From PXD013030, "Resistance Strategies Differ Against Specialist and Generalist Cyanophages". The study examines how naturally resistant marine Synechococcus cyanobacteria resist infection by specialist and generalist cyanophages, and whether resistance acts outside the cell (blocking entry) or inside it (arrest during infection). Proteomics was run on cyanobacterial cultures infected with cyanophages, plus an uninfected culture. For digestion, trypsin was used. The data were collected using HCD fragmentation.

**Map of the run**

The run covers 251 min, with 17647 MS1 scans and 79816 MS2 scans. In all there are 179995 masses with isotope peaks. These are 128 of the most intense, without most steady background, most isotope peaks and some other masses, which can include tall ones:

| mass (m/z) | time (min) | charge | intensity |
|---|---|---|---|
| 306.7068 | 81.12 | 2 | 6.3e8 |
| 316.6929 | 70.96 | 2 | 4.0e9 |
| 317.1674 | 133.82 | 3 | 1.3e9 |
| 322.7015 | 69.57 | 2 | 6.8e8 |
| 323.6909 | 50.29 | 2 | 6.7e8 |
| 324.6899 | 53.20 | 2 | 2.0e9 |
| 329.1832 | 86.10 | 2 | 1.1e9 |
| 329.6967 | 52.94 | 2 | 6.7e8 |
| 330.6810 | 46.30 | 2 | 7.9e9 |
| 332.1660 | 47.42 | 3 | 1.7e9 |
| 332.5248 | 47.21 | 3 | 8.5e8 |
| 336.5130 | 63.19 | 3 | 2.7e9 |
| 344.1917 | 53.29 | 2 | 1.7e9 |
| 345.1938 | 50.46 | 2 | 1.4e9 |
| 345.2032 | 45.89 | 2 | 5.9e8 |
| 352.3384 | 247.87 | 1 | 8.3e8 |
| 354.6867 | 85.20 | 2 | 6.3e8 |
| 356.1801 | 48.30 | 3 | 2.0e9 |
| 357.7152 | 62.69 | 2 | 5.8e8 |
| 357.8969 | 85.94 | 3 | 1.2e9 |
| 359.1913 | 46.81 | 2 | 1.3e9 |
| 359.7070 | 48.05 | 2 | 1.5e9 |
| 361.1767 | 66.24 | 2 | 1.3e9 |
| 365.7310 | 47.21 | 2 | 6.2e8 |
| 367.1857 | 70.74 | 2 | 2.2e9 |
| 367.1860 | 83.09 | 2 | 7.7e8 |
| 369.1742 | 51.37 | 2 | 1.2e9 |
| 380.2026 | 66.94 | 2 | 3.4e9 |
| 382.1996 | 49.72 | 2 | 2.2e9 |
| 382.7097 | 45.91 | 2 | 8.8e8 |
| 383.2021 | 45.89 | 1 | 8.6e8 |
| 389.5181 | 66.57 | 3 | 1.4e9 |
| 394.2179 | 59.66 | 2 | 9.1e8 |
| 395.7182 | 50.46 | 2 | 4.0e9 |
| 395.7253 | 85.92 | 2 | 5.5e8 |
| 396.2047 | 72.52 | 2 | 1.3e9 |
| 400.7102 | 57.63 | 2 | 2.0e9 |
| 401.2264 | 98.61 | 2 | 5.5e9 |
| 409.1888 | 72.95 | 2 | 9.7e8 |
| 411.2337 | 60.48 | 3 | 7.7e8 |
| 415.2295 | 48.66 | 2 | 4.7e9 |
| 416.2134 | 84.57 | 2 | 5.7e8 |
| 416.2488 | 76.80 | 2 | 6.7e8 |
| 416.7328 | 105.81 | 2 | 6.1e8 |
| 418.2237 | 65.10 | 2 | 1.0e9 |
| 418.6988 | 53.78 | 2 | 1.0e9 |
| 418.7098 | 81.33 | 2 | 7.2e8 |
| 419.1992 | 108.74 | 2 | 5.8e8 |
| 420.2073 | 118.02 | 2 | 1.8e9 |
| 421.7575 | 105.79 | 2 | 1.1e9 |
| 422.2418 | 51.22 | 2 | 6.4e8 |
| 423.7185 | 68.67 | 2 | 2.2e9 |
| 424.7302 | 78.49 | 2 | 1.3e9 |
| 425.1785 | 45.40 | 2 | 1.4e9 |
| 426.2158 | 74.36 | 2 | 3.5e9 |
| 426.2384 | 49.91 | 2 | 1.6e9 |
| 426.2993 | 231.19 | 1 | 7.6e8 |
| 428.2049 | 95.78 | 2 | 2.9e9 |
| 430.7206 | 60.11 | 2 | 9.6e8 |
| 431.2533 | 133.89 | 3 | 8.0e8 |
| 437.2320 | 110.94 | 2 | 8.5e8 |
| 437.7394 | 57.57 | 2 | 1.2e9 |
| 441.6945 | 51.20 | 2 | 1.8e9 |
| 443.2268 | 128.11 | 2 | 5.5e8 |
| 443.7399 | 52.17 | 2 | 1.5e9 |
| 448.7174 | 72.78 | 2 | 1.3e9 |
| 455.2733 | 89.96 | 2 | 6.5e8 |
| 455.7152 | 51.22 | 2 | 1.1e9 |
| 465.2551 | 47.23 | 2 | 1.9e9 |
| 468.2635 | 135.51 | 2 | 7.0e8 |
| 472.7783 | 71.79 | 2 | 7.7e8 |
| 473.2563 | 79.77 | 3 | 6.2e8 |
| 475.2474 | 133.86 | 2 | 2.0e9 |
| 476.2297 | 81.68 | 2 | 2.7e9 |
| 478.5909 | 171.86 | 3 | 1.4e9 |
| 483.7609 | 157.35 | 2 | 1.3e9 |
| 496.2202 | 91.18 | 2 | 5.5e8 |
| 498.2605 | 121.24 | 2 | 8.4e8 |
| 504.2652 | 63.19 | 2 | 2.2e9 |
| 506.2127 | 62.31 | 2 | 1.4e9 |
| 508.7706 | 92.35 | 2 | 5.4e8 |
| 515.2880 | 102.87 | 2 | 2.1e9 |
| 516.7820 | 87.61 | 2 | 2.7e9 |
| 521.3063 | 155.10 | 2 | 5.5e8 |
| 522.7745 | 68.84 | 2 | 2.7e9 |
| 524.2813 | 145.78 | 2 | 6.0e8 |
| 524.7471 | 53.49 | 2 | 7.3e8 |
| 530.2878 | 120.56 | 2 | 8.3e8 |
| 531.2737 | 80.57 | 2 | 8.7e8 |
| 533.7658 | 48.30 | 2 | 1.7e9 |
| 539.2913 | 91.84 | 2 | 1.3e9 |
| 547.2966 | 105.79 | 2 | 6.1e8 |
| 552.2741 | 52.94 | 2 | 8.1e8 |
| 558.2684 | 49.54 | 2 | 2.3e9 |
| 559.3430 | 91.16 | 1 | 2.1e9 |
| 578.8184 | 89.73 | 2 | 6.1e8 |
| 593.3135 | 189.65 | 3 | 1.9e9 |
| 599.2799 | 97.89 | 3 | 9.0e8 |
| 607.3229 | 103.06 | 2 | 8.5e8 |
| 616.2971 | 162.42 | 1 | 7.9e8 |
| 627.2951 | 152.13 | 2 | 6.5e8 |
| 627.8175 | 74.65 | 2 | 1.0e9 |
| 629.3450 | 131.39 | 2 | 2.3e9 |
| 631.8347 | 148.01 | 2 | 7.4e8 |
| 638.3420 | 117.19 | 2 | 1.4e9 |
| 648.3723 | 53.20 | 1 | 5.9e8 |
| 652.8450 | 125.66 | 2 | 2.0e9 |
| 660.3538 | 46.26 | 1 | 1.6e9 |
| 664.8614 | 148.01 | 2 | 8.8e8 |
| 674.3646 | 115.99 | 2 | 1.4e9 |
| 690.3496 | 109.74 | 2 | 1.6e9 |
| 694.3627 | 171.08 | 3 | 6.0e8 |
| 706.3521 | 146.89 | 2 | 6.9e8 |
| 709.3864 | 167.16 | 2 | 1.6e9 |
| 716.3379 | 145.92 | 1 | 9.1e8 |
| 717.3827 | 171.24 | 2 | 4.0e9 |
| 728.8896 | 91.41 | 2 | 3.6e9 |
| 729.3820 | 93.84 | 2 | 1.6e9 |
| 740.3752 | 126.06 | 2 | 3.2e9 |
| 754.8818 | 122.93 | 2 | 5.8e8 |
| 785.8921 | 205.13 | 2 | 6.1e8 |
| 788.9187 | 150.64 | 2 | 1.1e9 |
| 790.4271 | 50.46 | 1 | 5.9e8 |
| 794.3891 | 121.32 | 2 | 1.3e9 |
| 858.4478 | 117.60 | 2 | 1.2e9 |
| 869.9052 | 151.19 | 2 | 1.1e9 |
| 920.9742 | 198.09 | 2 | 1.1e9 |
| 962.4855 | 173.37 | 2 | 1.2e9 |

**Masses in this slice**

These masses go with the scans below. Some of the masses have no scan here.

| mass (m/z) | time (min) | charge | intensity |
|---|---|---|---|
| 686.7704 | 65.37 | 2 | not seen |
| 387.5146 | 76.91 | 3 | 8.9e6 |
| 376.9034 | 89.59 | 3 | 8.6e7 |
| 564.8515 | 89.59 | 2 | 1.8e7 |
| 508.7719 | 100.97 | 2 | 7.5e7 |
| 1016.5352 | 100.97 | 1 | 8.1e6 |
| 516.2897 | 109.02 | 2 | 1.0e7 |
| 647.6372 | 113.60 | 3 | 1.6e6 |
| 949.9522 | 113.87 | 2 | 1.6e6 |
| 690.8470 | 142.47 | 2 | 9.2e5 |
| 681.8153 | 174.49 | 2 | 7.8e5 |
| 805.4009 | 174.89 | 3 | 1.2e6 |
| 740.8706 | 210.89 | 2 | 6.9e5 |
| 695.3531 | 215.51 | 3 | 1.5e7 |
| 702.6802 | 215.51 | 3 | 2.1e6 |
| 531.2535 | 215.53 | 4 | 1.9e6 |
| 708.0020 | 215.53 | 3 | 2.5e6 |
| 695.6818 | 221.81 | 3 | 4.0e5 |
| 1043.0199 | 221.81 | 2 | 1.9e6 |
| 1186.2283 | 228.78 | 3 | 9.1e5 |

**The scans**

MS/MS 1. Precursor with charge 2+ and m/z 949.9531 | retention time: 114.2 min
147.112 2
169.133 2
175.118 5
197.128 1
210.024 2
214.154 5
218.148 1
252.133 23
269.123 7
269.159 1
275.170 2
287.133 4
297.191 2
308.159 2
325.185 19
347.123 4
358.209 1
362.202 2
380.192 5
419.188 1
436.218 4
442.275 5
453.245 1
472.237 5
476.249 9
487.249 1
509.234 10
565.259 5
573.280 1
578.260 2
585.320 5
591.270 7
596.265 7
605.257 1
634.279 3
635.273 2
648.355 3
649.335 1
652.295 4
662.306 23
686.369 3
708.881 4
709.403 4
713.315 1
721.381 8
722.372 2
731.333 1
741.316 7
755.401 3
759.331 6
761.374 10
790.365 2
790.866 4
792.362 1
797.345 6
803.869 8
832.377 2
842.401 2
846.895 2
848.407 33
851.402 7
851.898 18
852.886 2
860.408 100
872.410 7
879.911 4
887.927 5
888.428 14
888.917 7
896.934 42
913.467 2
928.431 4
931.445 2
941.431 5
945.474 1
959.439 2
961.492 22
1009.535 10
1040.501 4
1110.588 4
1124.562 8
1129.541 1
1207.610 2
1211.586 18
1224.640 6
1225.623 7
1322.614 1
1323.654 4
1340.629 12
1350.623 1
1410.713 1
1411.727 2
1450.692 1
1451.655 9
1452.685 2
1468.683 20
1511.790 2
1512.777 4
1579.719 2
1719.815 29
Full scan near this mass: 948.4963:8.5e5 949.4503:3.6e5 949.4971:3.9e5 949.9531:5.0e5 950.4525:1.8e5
Best match: [+42.0106]-M[+15.9949]IQQESYLSVADNSGAK
Assignment confidence: 0.90
Runners-up: none in contention
Explained peaks: 147.112 y1, 218.148 y2, 275.170 y3, 362.202 y4, 476.249 y5, 591.270 y6, 662.306 y7, 761.374 y8, 790.365 y15-NH3++, 790.866 y15-NH3++ iso1, 846.895 y16-NH3++, 848.407 y9, 941.431 precursor-NH3++, 961.492 y10, 1124.562 y11, 1211.586 y12, 1322.614 y13-H2O, 1340.629 y13, 1451.655 y14-NH3, 1468.683 y14, 1579.719 y15-NH3

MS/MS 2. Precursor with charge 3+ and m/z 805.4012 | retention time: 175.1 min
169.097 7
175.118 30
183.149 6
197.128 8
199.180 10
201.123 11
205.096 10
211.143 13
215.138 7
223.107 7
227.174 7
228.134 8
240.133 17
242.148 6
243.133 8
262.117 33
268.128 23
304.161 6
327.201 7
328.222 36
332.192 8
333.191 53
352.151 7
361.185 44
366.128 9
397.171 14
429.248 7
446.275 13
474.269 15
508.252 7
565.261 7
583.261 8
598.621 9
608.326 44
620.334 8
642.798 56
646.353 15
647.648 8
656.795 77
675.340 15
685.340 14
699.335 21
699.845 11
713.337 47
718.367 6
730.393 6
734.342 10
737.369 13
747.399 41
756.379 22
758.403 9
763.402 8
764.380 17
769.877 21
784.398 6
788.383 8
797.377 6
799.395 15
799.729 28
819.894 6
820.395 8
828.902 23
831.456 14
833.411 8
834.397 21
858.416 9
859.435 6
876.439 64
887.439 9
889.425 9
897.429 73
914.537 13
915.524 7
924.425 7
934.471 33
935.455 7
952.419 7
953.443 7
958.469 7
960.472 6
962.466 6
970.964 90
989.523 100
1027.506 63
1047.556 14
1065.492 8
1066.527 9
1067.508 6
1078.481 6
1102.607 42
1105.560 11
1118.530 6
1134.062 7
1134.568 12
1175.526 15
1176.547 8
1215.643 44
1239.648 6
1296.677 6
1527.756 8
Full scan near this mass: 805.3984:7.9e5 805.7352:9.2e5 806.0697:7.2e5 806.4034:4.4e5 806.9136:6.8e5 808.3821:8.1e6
Best match: FGGVIFHEAC[+57.0215]GHLLETTQIER
Assignment confidence: 0.99
Runners-up: none in contention
Explained peaks: 175.118 y1, 199.180 LL-CO internal, 205.096 b2, 215.138 LE-CO internal, 227.174 LL internal, 242.148 QI internal, 243.133 LE internal, 262.117 b3, 304.161 y2, 327.201 GGVI internal, 333.191 a4, 361.185 b4, 446.275 a5, 474.269 b5, 620.334 y10++, 646.353 y5, 656.795 b12++, 713.337 b13++, 718.367 y18+++, 737.369 y19+++, 747.399 y6, 756.379 y20+++, 758.403 b7, 764.380 y13++, 769.877 b14++, 799.395 precursor-H2O+++, 799.729 precursor-NH3+++, 819.894 y14-H2O++, 820.395 y14-NH3++, 828.902 y14++, 834.397 b15++, 876.439 y7, 887.439 b8, 897.429 y15++, 935.455 b17++, 958.469 b9, 970.964 y16++, 989.523 y8, 1027.506 y17++, 1102.607 y9, 1105.560 y19++, 1134.062 y20++, 1134.568 y20++ iso1, 1175.526 b11, 1296.677 y11, 1527.756 y13

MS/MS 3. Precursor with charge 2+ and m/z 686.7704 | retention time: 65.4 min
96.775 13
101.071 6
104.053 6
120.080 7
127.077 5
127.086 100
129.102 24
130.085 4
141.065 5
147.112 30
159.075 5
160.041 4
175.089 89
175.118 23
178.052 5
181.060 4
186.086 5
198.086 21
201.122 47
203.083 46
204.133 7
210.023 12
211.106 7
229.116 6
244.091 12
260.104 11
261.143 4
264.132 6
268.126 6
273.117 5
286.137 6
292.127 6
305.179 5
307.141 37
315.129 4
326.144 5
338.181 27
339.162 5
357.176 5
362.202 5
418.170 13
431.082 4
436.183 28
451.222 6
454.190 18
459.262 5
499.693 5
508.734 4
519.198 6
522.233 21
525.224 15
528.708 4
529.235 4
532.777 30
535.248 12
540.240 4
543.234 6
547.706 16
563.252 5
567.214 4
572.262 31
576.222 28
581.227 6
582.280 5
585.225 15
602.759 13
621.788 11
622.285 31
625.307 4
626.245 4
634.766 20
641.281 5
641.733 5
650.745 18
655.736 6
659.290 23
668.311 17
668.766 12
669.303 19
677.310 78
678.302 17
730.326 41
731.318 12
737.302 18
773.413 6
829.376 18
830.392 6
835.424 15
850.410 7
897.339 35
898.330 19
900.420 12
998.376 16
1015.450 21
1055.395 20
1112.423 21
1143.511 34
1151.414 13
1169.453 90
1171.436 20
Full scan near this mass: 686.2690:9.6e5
Best match: AMGGGTC[+57.0215]DSVEC[+57.0215]K picked at isotope +1
Assignment confidence: 0.99
Runners-up: none in contention
Explained peaks: 104.053 M immonium, 129.102 y1-H2O, 130.085 y1-NH3, 147.112 y1, 175.089 a2, 203.083 b2, 260.104 b3, 273.117 GGGT internal, 307.141 y2, 418.170 y3-H2O, 436.183 y3, 499.693 y8++, 519.198 y9-H2O++, 535.248 y4, 547.706 y10-H2O++, 576.222 y11-H2O++, 585.225 y11++, 622.285 y5, 641.733 y12-H2O++, 650.745 y12++, 737.302 y6, 897.339 y7, 998.376 y8, 1055.395 y9, 1112.423 y10, 1151.414 y11-H2O, 1169.453 y11

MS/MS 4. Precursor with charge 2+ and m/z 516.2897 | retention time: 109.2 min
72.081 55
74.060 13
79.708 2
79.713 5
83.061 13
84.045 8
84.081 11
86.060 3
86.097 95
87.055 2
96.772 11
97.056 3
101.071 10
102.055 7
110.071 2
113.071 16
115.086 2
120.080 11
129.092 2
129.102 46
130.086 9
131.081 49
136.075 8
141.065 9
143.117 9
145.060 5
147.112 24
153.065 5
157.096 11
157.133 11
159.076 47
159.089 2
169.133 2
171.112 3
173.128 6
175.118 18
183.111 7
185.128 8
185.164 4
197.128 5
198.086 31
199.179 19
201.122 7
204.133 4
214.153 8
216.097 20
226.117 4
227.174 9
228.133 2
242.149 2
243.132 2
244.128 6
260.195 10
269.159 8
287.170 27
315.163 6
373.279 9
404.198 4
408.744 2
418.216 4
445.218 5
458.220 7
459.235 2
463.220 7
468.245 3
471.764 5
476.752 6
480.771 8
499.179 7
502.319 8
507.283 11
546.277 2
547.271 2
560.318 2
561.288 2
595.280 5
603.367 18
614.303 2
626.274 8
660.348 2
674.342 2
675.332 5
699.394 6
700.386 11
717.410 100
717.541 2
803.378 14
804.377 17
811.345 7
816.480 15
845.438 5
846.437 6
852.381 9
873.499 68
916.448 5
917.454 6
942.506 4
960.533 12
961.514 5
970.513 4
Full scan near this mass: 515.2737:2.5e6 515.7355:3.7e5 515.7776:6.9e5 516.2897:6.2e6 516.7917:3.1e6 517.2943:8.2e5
Best match: ASGVNTELLK
Assignment confidence: 0.99
Runners-up: none in contention
Explained peaks: 72.081 V immonium, 74.060 T immonium, 84.045 E-H2O immonium, 84.081 K-NH3 immonium, 86.097 L/I immonium, 87.055 N immonium, 102.055 E immonium, 129.102 y1-H2O, 130.086 y1-NH3, 131.081 a2, 141.065 b2-H2O, 145.060 SG internal, 147.112 y1, 157.096 GV internal, 159.076 b2, 198.086 b3-H2O, 199.179 LL-CO internal, 216.097 b3, 226.117 SGV-H2O internal, 227.174 LL internal, 243.132 EL internal, 244.128 SGV internal, 260.195 y2, 287.170 a4, 315.163 b4, 373.279 y3, 408.744 y7++, 458.220 NTEL internal, 471.764 y9-H2O++, 480.771 y9++, 502.319 y4, 507.283 precursor-H2O++, 603.367 y5, 699.394 y6-H2O, 700.386 y6-NH3, 717.410 y6, 816.480 y7, 873.499 y8, 960.533 y9

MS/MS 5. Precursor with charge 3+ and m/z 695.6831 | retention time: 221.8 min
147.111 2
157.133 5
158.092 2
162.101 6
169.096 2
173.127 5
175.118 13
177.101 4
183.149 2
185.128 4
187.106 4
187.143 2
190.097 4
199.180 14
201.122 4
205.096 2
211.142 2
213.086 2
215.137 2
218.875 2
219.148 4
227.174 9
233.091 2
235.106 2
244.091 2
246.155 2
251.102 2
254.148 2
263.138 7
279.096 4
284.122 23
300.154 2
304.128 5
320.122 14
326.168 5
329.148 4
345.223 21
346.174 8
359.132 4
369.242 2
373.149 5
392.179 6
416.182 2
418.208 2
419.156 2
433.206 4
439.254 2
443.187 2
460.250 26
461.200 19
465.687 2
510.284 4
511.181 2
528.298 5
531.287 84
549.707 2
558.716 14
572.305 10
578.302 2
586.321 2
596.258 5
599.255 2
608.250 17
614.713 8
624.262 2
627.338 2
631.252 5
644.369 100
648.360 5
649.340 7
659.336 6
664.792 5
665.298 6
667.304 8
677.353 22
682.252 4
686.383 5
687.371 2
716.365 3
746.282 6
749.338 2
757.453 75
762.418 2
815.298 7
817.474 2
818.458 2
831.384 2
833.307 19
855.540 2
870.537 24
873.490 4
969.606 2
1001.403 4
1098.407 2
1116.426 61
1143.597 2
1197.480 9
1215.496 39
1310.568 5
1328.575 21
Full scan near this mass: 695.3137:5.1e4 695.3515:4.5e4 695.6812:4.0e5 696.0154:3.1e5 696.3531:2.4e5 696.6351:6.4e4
Best match: LN[+0.9840]TEGDDSPADVLILADVAR
Assignment confidence: 0.95
Runners-up: none in contention
Explained peaks: 157.133 LA-CO internal, 158.092 y1-NH3, 169.096 PA internal, 175.118 y1, 185.128 LA internal, 199.180 LI-CO internal, 201.122 a2, 227.174 LI internal, 246.155 y2, 284.122 PAD internal, 300.154 LAD internal, 345.223 y3, 460.250 y4, 531.287 y5, 627.338 y6-NH3, 631.252 b6, 644.369 y6, 746.282 b7, 757.453 y7, 815.298 b8-H2O, 833.307 b8, 870.537 y8, 969.606 y9, 1001.403 b10, 1098.407 b11-H2O, 1116.426 b11, 1197.480 b12-H2O, 1215.496 b12, 1310.568 b13-H2O, 1328.575 b13

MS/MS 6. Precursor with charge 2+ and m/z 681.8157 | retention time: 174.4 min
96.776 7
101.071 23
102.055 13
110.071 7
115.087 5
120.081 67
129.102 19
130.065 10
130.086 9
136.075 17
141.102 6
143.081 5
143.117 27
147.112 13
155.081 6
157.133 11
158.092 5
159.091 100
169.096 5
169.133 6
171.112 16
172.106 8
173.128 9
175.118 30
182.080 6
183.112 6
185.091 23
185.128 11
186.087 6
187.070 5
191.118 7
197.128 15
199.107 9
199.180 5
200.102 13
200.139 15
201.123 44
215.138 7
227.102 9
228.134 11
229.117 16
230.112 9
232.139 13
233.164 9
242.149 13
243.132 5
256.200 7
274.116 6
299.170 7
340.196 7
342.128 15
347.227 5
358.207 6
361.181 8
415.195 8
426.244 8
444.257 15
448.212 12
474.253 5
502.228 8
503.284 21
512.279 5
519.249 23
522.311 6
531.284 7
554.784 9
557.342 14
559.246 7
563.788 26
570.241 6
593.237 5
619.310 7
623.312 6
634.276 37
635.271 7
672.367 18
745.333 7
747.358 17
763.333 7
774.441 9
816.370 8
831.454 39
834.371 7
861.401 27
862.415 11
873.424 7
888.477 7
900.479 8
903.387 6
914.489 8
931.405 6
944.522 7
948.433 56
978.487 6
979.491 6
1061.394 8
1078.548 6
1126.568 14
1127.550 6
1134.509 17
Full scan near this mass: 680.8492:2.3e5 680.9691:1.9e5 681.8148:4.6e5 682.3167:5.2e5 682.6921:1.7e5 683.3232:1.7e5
Best match: DLWSNLDASEGR
Assignment confidence: 0.99
Runners-up: none in contention
Explained peaks: 102.055 E immonium, 158.092 y1-NH3, 159.091 W immonium, 175.118 y1, 201.123 a2, 229.117 b2, 232.139 y2, 361.181 y3, 415.195 b3, 448.212 y4, 502.228 b4, 519.249 y5, 559.246 y10-NH3++, 634.276 y6, 747.358 y7, 861.401 y8, 931.405 y9-NH3, 948.433 y9, 1134.509 y10

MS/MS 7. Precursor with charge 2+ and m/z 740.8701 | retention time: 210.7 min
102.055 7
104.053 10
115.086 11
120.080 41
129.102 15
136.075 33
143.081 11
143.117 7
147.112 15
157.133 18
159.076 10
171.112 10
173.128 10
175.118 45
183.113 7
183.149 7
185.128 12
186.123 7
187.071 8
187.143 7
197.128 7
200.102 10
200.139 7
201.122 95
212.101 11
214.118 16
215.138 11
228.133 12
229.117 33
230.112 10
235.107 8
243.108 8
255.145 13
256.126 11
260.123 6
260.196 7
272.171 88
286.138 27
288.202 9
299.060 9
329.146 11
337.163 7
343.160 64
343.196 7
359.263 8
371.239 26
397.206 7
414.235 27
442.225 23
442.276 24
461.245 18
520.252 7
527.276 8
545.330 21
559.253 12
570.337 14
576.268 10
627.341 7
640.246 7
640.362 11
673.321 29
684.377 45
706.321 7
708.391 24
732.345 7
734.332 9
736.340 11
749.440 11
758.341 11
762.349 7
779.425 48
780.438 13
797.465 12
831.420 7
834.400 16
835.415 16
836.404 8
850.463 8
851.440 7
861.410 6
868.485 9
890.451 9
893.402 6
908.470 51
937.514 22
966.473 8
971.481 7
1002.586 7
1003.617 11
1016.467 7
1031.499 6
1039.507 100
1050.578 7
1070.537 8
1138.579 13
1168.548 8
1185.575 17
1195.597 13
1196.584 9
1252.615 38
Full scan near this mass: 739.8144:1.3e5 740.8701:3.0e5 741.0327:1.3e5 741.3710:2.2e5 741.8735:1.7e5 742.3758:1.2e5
Best match: DLGGVMEAYGEVLK
Assignment confidence: 0.99
Runners-up: none in contention
Explained peaks: 102.055 E immonium, 104.053 M immonium, 129.102 y1-H2O, 136.075 Y immonium, 147.112 y1, 201.122 a2, 214.118 GGV internal, 228.133 LGG internal, 229.117 b2, 260.196 y2, 286.138 b3, 343.160 b4, 359.263 y3, 414.235 a5, 442.225 b5, 520.252 y9++, 545.330 y5, 708.391 y6, 779.425 y7, 890.451 y8-H2O, 908.470 y8, 1039.507 y9, 1138.579 y10, 1195.597 y11, 1252.615 y12

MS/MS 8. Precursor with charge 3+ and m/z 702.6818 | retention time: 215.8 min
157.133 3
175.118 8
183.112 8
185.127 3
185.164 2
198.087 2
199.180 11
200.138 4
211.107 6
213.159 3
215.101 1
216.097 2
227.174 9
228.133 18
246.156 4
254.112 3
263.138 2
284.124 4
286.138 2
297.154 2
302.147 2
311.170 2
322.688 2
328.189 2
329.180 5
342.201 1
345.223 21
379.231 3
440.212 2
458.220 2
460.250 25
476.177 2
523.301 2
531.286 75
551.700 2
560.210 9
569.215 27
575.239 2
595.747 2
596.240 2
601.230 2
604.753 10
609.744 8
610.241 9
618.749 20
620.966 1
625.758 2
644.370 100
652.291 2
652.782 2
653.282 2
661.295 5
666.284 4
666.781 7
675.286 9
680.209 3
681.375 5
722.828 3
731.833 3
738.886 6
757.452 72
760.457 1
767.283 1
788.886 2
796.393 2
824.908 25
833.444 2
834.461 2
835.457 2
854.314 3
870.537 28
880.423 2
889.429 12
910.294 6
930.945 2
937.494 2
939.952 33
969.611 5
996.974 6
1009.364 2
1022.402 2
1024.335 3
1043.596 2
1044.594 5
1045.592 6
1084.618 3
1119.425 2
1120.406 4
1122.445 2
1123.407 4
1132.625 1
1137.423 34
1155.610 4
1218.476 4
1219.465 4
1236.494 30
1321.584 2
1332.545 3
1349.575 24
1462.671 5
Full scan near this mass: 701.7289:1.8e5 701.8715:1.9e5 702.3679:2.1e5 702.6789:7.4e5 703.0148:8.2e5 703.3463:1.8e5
Compared with scan 5, this peptide measures about 21.00 Da heavier. Shared peaks include that scan's y2, y3, y4, y5, y6, y7, y8 and y9. Moved by the same mass: scan 5's b7 to 767.283, b8 to 854.314, b10 to 1022.402, b11 to 1137.423, b12 to 1236.494.
Best match: LNTEGDDSPADVLILADVAR with a sodium ion in place of a proton (+21.982 Da) (unlocalised)
Assignment confidence: 0.90
Runners-up: none in contention
Explained peaks: 157.133 LA-CO internal, 175.118 y1, 185.127 LA internal, 185.164 VL-CO internal, 198.087 NT-H2O internal, 199.180 LI-CO internal, 200.138 a2, 211.107 b2-NH3, 213.159 VL internal, 215.101 DV internal, 216.097 NT internal, 227.174 LI internal, 228.133 b2, 246.156 y2, 284.124 PAD internal, 286.138 ADV internal, 311.170 b3-H2O, 322.688 y6++, 329.180 b3, 345.223 y3, 379.231 y7++, 440.212 b4-H2O, 458.220 b4, 460.250 y4, 531.286 y5, 644.370 y6, 738.886 y14++, 757.452 y7, 767.283 b7, 796.393 y15++, 824.908 y16++, 854.314 b8, 870.537 y8, 880.423 y17-H2O++, 889.429 y17++, 930.945 y18-H2O++, 939.952 y18++, 969.611 y9, 996.974 y19++, 1022.402 b10, 1119.425 b11-H2O, 1120.406 b11-NH3, 1137.423 b11, 1218.476 b12-H2O, 1219.465 b12-NH3, 1236.494 b12, 1321.584 a13, 1332.545 b13-NH3, 1349.575 b13, 1462.671 b14

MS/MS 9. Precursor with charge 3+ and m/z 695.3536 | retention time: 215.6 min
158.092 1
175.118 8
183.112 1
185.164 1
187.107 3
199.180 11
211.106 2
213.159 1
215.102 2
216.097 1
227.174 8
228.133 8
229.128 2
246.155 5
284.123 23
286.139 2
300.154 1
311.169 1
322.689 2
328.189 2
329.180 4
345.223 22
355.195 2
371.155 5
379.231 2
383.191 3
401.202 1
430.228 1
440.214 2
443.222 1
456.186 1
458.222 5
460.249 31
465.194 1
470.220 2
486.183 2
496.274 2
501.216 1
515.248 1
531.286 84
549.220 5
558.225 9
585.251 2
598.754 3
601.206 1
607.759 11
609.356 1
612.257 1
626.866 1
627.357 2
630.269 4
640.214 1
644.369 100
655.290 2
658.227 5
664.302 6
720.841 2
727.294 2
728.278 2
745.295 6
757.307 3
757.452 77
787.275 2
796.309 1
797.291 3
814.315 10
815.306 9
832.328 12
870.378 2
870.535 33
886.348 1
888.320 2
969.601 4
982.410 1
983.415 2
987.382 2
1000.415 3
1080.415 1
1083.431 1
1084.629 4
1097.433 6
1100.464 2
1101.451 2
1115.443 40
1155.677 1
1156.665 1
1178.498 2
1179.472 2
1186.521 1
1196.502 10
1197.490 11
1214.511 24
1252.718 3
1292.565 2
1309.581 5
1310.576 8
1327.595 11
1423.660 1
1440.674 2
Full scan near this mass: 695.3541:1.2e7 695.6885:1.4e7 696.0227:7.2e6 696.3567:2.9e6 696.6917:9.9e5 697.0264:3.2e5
Compared with scan 5, this peptide measures about 0.99 Da lighter. Shared peaks include scan 5's y2, y3, y4, y5, y6, y7, y8 and y9. Shifted by that mass: scan 5's b6 to 630.269, b7 to 745.295, b8 to 832.328, b10 to 1000.415, b11 to 1115.443.
Best match: LNTEGDDSPADVLILADVAR
Assignment confidence: 0.99
Runners-up: none in contention
Explained peaks: 158.092 y1-NH3, 175.118 y1, 185.164 VL-CO internal, 187.107 DV-CO internal, 199.180 LI-CO internal, 211.106 b2-NH3, 213.159 VL internal, 215.102 DV internal, 216.097 NT internal, 227.174 LI internal, 228.133 b2, 229.128 y2-NH3, 246.155 y2, 284.123 PAD internal, 286.139 ADV internal, 300.154 LAD internal, 311.169 b3-H2O, 322.689 y6++, 329.180 b3, 345.223 y3, 371.155 DSPA internal, 379.231 y7++, 383.191 PADV internal, 430.228 a4, 440.214 b4-H2O, 443.222 y4-NH3, 458.222 b4, 460.249 y4, 496.274 PADVL internal, 515.248 b5, 531.286 y5, 609.356 PADVLI internal, 612.257 b6-H2O, 626.866 y12++, 630.269 b6, 644.369 y6, 745.295 b7, 757.452 y7, 814.315 b8-H2O, 815.306 b8-NH3, 832.328 b8, 870.535 y8, 969.601 y9, 982.410 b10-H2O, 1000.415 b10, 1084.629 y10, 1097.433 b11-H2O, 1115.443 b11, 1155.677 y11, 1186.521 a12, 1196.502 b12-H2O, 1197.490 b12-NH3, 1214.511 b12, 1252.718 y12, 1309.581 b13-H2O, 1310.576 b13-NH3, 1327.595 b13, 1423.660 b14-NH3, 1440.674 b14

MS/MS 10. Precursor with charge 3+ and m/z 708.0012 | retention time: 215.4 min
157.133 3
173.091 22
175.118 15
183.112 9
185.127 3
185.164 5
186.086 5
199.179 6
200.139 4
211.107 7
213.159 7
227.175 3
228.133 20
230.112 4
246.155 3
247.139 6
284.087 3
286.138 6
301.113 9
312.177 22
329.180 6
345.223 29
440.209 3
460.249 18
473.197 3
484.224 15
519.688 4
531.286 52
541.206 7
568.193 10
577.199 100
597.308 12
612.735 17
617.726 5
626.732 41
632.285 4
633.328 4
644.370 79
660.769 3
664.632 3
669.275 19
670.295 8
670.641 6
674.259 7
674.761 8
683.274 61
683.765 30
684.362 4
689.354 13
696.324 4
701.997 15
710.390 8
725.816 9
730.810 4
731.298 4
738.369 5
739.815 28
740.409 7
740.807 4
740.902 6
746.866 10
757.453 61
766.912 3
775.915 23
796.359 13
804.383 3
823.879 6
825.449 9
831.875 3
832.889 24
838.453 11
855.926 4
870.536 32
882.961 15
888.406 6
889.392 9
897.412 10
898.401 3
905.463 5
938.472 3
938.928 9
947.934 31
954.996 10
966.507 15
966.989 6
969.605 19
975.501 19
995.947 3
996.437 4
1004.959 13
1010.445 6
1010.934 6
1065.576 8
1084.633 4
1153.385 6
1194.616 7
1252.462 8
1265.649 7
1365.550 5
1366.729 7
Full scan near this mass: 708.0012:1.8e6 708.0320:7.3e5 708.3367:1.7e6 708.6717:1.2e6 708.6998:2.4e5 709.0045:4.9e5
Against scan 9, the neutral mass is about 37.94 Da heavier. The peaks in common include scan 9's y2, y3, y4, y5, y6, y7, y8 and y9. Shifted by that mass: scan 9's b11 to 1153.385, b12 to 1252.462, b13 to 1365.550.
Best match: LNTEGDDSPADVLILADVAR with a calcium ion in place of two protons (+37.947 Da) (unlocalised)
Assignment confidence: 0.90
Runners-up: none in contention
Explained peaks: 157.133 LA-CO internal, 175.118 y1, 185.127 LA internal, 185.164 VL-CO internal, 199.179 LI-CO internal, 200.139 a2, 211.107 b2-NH3, 213.159 VL internal, 227.175 LI internal, 228.133 b2, 246.155 y2, 286.138 ADV internal, 329.180 b3, 345.223 y3, 440.209 b4-H2O, 460.249 y4, 531.286 y5, 597.308 y11++, 644.370 y6, 689.354 y13++, 701.997 precursor-H2O+++, 746.866 y14++, 757.453 y7, 804.383 y15++, 823.879 y16-H2O++, 832.889 y16++, 870.536 y8, 888.406 y17-H2O++, 897.412 y17++, 938.928 y18-H2O++, 947.934 y18++, 969.605 y9, 995.947 y19-H2O++, 996.437 y19-NH3++, 1004.959 y19++, 1153.385 b11, 1252.462 b12, 1365.550 b13

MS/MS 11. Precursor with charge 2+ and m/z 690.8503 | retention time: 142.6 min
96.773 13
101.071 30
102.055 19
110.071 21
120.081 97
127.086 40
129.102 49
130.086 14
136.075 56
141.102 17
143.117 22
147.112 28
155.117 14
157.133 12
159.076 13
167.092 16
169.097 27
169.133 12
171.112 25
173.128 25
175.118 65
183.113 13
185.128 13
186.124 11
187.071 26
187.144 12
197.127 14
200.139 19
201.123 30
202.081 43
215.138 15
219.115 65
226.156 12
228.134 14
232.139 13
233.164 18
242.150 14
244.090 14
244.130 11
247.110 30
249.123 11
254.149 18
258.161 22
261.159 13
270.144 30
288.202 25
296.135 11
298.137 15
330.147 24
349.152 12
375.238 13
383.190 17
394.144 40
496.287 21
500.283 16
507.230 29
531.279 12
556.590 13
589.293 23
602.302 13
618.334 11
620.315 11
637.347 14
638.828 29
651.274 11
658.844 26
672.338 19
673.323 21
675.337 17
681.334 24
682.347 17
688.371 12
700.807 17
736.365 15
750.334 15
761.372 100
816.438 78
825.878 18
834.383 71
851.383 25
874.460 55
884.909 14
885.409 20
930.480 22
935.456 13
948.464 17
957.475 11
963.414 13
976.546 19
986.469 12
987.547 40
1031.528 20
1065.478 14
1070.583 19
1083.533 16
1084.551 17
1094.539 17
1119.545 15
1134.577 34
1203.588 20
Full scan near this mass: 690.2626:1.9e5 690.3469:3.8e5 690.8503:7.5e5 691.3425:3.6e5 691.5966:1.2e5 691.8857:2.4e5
Best match: M[+15.9949]VM[+15.9949]LLAGEESIR
Assignment confidence: 0.90
Runners-up: none in contention
Explained peaks: 102.055 E immonium, 175.118 y1, 183.113 b2-CH4SO, 219.115 a2, 242.150 LAG internal, 247.110 b2, 288.202 y2, 330.147 b3-CH4SO, 375.238 y3, 394.144 b3, 507.230 b4, 602.302 b5-H2O, 620.315 b5, 658.844 precursor-CH4SO++, 672.338 y6-H2O, 761.372 y7, 874.460 y8, 987.547 y9, 1070.583 y10-CH4SO, 1134.577 y10
Likely co-fragmented peptide: SNFTNPTGMAALR, charge 2, m/z 690.35; its peaks: 202.081 b2, 349.152 b3, 618.334 y6, 816.438 y8, 930.480 y9, 1031.528 y10

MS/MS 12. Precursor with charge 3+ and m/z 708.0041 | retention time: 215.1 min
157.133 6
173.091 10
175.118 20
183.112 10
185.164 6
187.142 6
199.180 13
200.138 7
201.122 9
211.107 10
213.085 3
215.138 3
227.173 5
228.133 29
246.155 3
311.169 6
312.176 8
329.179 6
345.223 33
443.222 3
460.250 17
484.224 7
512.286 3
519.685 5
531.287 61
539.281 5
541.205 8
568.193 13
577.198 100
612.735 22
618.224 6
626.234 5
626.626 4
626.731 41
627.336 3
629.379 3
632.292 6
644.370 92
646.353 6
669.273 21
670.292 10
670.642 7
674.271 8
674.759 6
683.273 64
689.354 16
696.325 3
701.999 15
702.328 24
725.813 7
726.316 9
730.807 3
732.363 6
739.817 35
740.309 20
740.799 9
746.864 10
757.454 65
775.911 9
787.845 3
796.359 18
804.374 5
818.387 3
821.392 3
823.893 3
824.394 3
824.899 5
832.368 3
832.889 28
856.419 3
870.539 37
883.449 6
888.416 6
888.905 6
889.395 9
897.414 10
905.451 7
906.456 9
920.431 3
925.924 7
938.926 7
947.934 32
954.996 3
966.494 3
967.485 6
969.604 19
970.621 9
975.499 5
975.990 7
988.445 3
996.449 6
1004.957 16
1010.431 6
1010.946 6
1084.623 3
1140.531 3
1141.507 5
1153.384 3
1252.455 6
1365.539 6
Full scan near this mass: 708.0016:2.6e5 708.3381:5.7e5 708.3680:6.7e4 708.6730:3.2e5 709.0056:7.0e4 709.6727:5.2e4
Same precursor as scan 10 and at about the same time. Recurring here: that scan's y9, y13++, y14++, y15++, y16++, y17++, y18++ and y19++.
Best match: LNTEGDDSPADVLILADVAR and a calcium ion in place of two protons (+37.947 Da), position not fixed by the fragments
Assignment confidence: 0.90
Runners-up: none in contention
Explained peaks: 175.118 y1, 199.180 LI-CO internal, 200.138 a2, 211.107 b2-NH3, 227.173 LI internal, 228.133 b2, 246.155 y2, 311.169 b3-H2O, 329.179 b3, 345.223 y3, 443.222 y4-NH3, 460.250 y4, 531.287 y5, 627.336 y6-NH3, 632.292 y18+++, 644.370 y6, 689.354 y13++, 701.999 precursor-H2O+++, 702.328 precursor-NH3+++, 746.864 y14++, 757.454 y7, 804.374 y15++, 823.893 y16-H2O++, 824.394 y16-H2O++ iso1, 824.899 y16-H2O++ iso2, 832.889 y16++, 870.539 y8, 888.905 y17-NH3++, 897.414 y17++, 938.926 y18-H2O++, 947.934 y18++, 969.604 y9, 996.449 y19-NH3++, 1004.957 y19++, 1153.384 b11, 1252.455 b12, 1365.539 b13

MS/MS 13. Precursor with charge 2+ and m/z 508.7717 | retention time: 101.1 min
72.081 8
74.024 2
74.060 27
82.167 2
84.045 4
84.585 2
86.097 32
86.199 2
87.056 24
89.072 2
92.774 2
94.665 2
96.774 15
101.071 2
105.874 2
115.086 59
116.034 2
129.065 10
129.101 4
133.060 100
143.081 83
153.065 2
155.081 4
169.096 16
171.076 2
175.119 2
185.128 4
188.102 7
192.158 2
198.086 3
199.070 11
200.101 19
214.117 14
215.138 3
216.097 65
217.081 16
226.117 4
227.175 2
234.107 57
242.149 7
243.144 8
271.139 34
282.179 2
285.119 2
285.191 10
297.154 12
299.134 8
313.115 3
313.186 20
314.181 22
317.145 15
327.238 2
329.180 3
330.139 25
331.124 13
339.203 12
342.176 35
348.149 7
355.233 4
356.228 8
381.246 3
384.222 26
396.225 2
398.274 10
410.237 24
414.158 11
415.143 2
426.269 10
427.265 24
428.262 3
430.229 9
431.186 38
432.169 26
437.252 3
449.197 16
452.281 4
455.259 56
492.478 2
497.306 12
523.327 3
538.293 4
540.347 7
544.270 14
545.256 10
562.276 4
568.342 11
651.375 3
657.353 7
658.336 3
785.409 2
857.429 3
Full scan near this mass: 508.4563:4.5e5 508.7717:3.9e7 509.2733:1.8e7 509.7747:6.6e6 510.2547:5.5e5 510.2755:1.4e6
Best match: AAAGALITNTN
Assignment confidence: 0.99
Runners-up: none in contention
Explained peaks: 74.060 T immonium, 86.097 L/I immonium, 87.056 N immonium, 101.071 AG-CO internal, 115.086 a2, 116.034 y1-NH3, 129.065 AG internal, 133.060 y1, 143.081 b2, 185.128 AL internal, 200.101 AAG internal, 214.117 b3, 215.138 IT internal, 216.097 y2-H2O, 217.081 y2-NH3, 227.175 LI internal, 234.107 y2, 242.149 GAL internal, 243.144 a4, 271.139 b4, 299.134 TNT-H2O internal, 313.186 AGAL internal, 314.181 a5, 317.145 TNT internal, 329.180 ITN internal, 330.139 y3-H2O, 331.124 y3-NH3, 342.176 b5, 348.149 y3, 355.233 GALI internal, 427.265 a6, 430.229 ITNT internal, 431.186 y4-H2O, 432.169 y4-NH3, 437.252 b6-H2O, 449.197 y4, 455.259 b6, 540.347 a7, 544.270 y5-H2O, 545.256 y5-NH3, 562.276 y5, 568.342 b7, 651.375 b8-H2O, 657.353 y6-H2O, 658.336 y6-NH3, 785.409 y8-H2O, 857.429 y9-NH3

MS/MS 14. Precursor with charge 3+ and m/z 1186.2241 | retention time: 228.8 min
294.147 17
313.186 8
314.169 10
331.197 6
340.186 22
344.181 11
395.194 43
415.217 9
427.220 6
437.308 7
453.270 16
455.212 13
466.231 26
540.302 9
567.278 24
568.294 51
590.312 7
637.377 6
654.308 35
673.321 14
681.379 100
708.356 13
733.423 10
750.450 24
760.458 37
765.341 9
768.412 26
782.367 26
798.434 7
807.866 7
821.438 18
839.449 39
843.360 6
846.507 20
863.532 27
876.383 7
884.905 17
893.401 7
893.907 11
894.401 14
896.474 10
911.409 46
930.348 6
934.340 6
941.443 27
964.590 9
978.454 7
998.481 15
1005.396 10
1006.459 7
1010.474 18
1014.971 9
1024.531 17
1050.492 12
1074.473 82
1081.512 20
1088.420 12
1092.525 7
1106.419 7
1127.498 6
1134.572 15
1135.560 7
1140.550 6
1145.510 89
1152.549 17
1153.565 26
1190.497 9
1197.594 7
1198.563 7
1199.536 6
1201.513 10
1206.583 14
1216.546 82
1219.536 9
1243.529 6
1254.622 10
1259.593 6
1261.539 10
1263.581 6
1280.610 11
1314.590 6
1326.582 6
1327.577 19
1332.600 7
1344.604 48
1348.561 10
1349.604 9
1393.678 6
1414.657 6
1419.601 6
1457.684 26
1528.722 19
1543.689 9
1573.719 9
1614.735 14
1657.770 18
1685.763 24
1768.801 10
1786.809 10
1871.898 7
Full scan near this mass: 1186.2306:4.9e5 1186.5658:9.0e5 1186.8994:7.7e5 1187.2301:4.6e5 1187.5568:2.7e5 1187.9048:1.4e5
Best match: LDPELLSAGQETC[+57.0215]EAATLEALQAAYEQSTATM[+15.9949]K
Assignment confidence: 0.99
Runners-up: none in contention
Explained peaks: 294.147 y2, 313.186 ALQ internal, 314.169 LEA internal, 331.197 y3-CH4SO, 340.186 PEL internal, 344.181 TLE internal, 395.194 y3, 415.217 ATLE internal, 427.220 a4, 453.270 PELL internal, 455.212 b4, 466.231 y4, 540.302 a5, 567.278 y5, 568.294 b5, 590.312 y6-CH4SO, 654.308 y6, 681.379 b6, 765.341 y7-NH3, 768.412 b7, 782.367 y7, 821.438 b8-H2O, 839.449 b8, 893.401 y8-H2O, 896.474 b9, 911.409 y8, 998.481 y19-H2O++, 1010.474 y9-CH4SO, 1024.531 b10, 1074.473 y9, 1081.512 y10-CH4SO, 1127.498 y10-H2O, 1135.560 b11-H2O, 1145.510 y10, 1152.549 y11-CH4SO, 1153.565 b11, 1216.546 y11, 1254.622 b12, 1280.610 y12-CH4SO, 1327.577 y12-NH3, 1344.604 y12, 1414.657 b13, 1457.684 y13, 1528.722 y14, 1543.689 b14, 1614.735 b15, 1657.770 y15, 1685.763 b16, 1768.801 b17-H2O, 1786.809 b17, 1871.898 y17

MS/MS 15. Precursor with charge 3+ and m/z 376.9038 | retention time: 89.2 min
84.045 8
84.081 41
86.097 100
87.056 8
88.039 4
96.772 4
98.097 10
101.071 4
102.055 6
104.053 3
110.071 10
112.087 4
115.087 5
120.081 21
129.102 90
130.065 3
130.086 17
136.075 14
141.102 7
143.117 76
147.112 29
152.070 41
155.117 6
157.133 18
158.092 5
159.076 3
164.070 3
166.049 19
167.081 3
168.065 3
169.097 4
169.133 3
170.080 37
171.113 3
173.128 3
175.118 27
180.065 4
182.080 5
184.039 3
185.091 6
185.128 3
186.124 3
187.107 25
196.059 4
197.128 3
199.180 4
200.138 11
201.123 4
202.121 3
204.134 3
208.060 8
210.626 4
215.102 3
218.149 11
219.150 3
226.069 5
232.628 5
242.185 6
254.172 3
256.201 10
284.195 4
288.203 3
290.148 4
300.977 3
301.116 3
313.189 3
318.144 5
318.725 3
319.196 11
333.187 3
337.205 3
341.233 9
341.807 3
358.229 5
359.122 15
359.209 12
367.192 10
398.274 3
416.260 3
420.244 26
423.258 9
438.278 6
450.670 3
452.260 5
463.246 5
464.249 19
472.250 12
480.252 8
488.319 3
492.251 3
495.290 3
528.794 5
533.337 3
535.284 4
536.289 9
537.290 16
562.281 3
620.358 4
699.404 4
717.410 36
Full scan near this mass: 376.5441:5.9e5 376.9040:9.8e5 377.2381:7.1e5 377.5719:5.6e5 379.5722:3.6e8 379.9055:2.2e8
Best match: [+57.0215]-LLKPSITTAK
Assignment confidence: 0.85
Runners-up: none in contention
Explained peaks: 84.081 K-NH3 immonium, 86.097 L/I immonium, 129.102 y1-H2O, 130.086 y1-NH3, 143.117 a1, 147.112 y1, 171.113 b1, 200.138 y2-H2O, 201.123 y2-NH3, 210.626 y4++, 218.149 y2, 256.201 a2, 284.195 b2, 319.196 y3, 359.209 y7++, 420.244 y4, 423.258 y8++, 620.358 y6, 699.404 y7-H2O, 717.410 y7

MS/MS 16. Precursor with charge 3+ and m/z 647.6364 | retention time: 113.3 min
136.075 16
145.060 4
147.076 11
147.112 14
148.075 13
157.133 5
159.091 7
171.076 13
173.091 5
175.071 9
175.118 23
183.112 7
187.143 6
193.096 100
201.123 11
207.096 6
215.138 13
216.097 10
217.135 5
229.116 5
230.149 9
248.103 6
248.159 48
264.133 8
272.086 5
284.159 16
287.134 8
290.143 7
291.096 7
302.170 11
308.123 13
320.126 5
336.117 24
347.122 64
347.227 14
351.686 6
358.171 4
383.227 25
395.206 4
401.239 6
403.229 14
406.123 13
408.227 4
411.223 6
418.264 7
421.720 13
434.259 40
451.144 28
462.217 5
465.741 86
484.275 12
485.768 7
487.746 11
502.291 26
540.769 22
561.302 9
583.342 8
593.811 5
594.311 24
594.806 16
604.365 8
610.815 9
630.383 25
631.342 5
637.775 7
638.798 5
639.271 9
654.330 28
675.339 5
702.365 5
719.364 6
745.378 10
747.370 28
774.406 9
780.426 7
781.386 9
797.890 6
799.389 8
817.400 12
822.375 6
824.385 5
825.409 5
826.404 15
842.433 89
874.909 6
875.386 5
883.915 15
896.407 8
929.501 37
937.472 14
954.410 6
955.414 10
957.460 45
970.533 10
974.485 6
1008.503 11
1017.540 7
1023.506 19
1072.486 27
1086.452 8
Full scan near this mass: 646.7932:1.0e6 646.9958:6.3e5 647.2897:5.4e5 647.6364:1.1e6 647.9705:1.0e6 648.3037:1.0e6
Best match: SSDGTWSSYPSRPDTAVK
Assignment confidence: 0.98
Runners-up: none in contention
Explained peaks: 136.075 Y immonium, 147.076 a2, 147.112 y1, 159.091 W immonium, 175.071 b2, 201.123 y4-NH3++, 272.086 b3-H2O, 347.122 b4, 401.239 y4-NH3, 418.264 y4, 485.768 y9++, 610.815 y11++, 654.330 y12++, 747.370 y13++, 797.890 y14++, 817.400 y15-H2O++, 826.404 y15++, 874.909 y16-H2O++, 883.915 y16++, 970.533 y9

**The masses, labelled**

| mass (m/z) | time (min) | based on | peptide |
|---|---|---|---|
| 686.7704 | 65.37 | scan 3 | AMGGGTC[+57.0215]DSVEC[+57.0215]K picked at isotope +1 |
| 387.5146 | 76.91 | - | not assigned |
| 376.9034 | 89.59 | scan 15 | [+57.0215]-LLKPSITTAK |
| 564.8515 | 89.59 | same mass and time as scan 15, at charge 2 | [+57.0215]-LLKPSITTAK |
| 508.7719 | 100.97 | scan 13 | AAAGALITNTN |
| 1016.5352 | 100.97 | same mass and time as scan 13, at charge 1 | AAAGALITNTN |
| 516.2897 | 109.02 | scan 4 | ASGVNTELLK |
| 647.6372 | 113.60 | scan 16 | SSDGTWSSYPSRPDTAVK |
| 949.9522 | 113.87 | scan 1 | [+42.0106]-M[+15.9949]IQQESYLSVADNSGAK |
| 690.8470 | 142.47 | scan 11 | M[+15.9949]VM[+15.9949]LLAGEESIR |
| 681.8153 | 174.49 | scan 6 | DLWSNLDASEGR |
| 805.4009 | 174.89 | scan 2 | FGGVIFHEAC[+57.0215]GHLLETTQIER |
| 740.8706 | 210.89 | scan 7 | DLGGVMEAYGEVLK |
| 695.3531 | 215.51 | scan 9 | LNTEGDDSPADVLILADVAR |
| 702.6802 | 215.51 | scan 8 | LNTEGDDSPADVLILADVAR with a sodium ion in place of a proton (+21.982 Da); the site is not settled |
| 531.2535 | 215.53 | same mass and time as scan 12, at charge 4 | LNTEGDDSPADVLILADVAR + a calcium ion in place of two protons (+37.947 Da) (site open) |
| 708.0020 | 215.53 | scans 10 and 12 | LNTEGDDSPADVLILADVAR with a calcium ion in place of two protons (+37.947 Da); the site is not settled |
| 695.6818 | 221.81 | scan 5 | LN[+0.9840]TEGDDSPADVLILADVAR |
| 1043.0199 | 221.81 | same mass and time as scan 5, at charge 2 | LN[+0.9840]TEGDDSPADVLILADVAR |
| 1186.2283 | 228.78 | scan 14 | LDPELLSAGQETC[+57.0215]EAATLEALQAAYEQSTATM[+15.9949]K |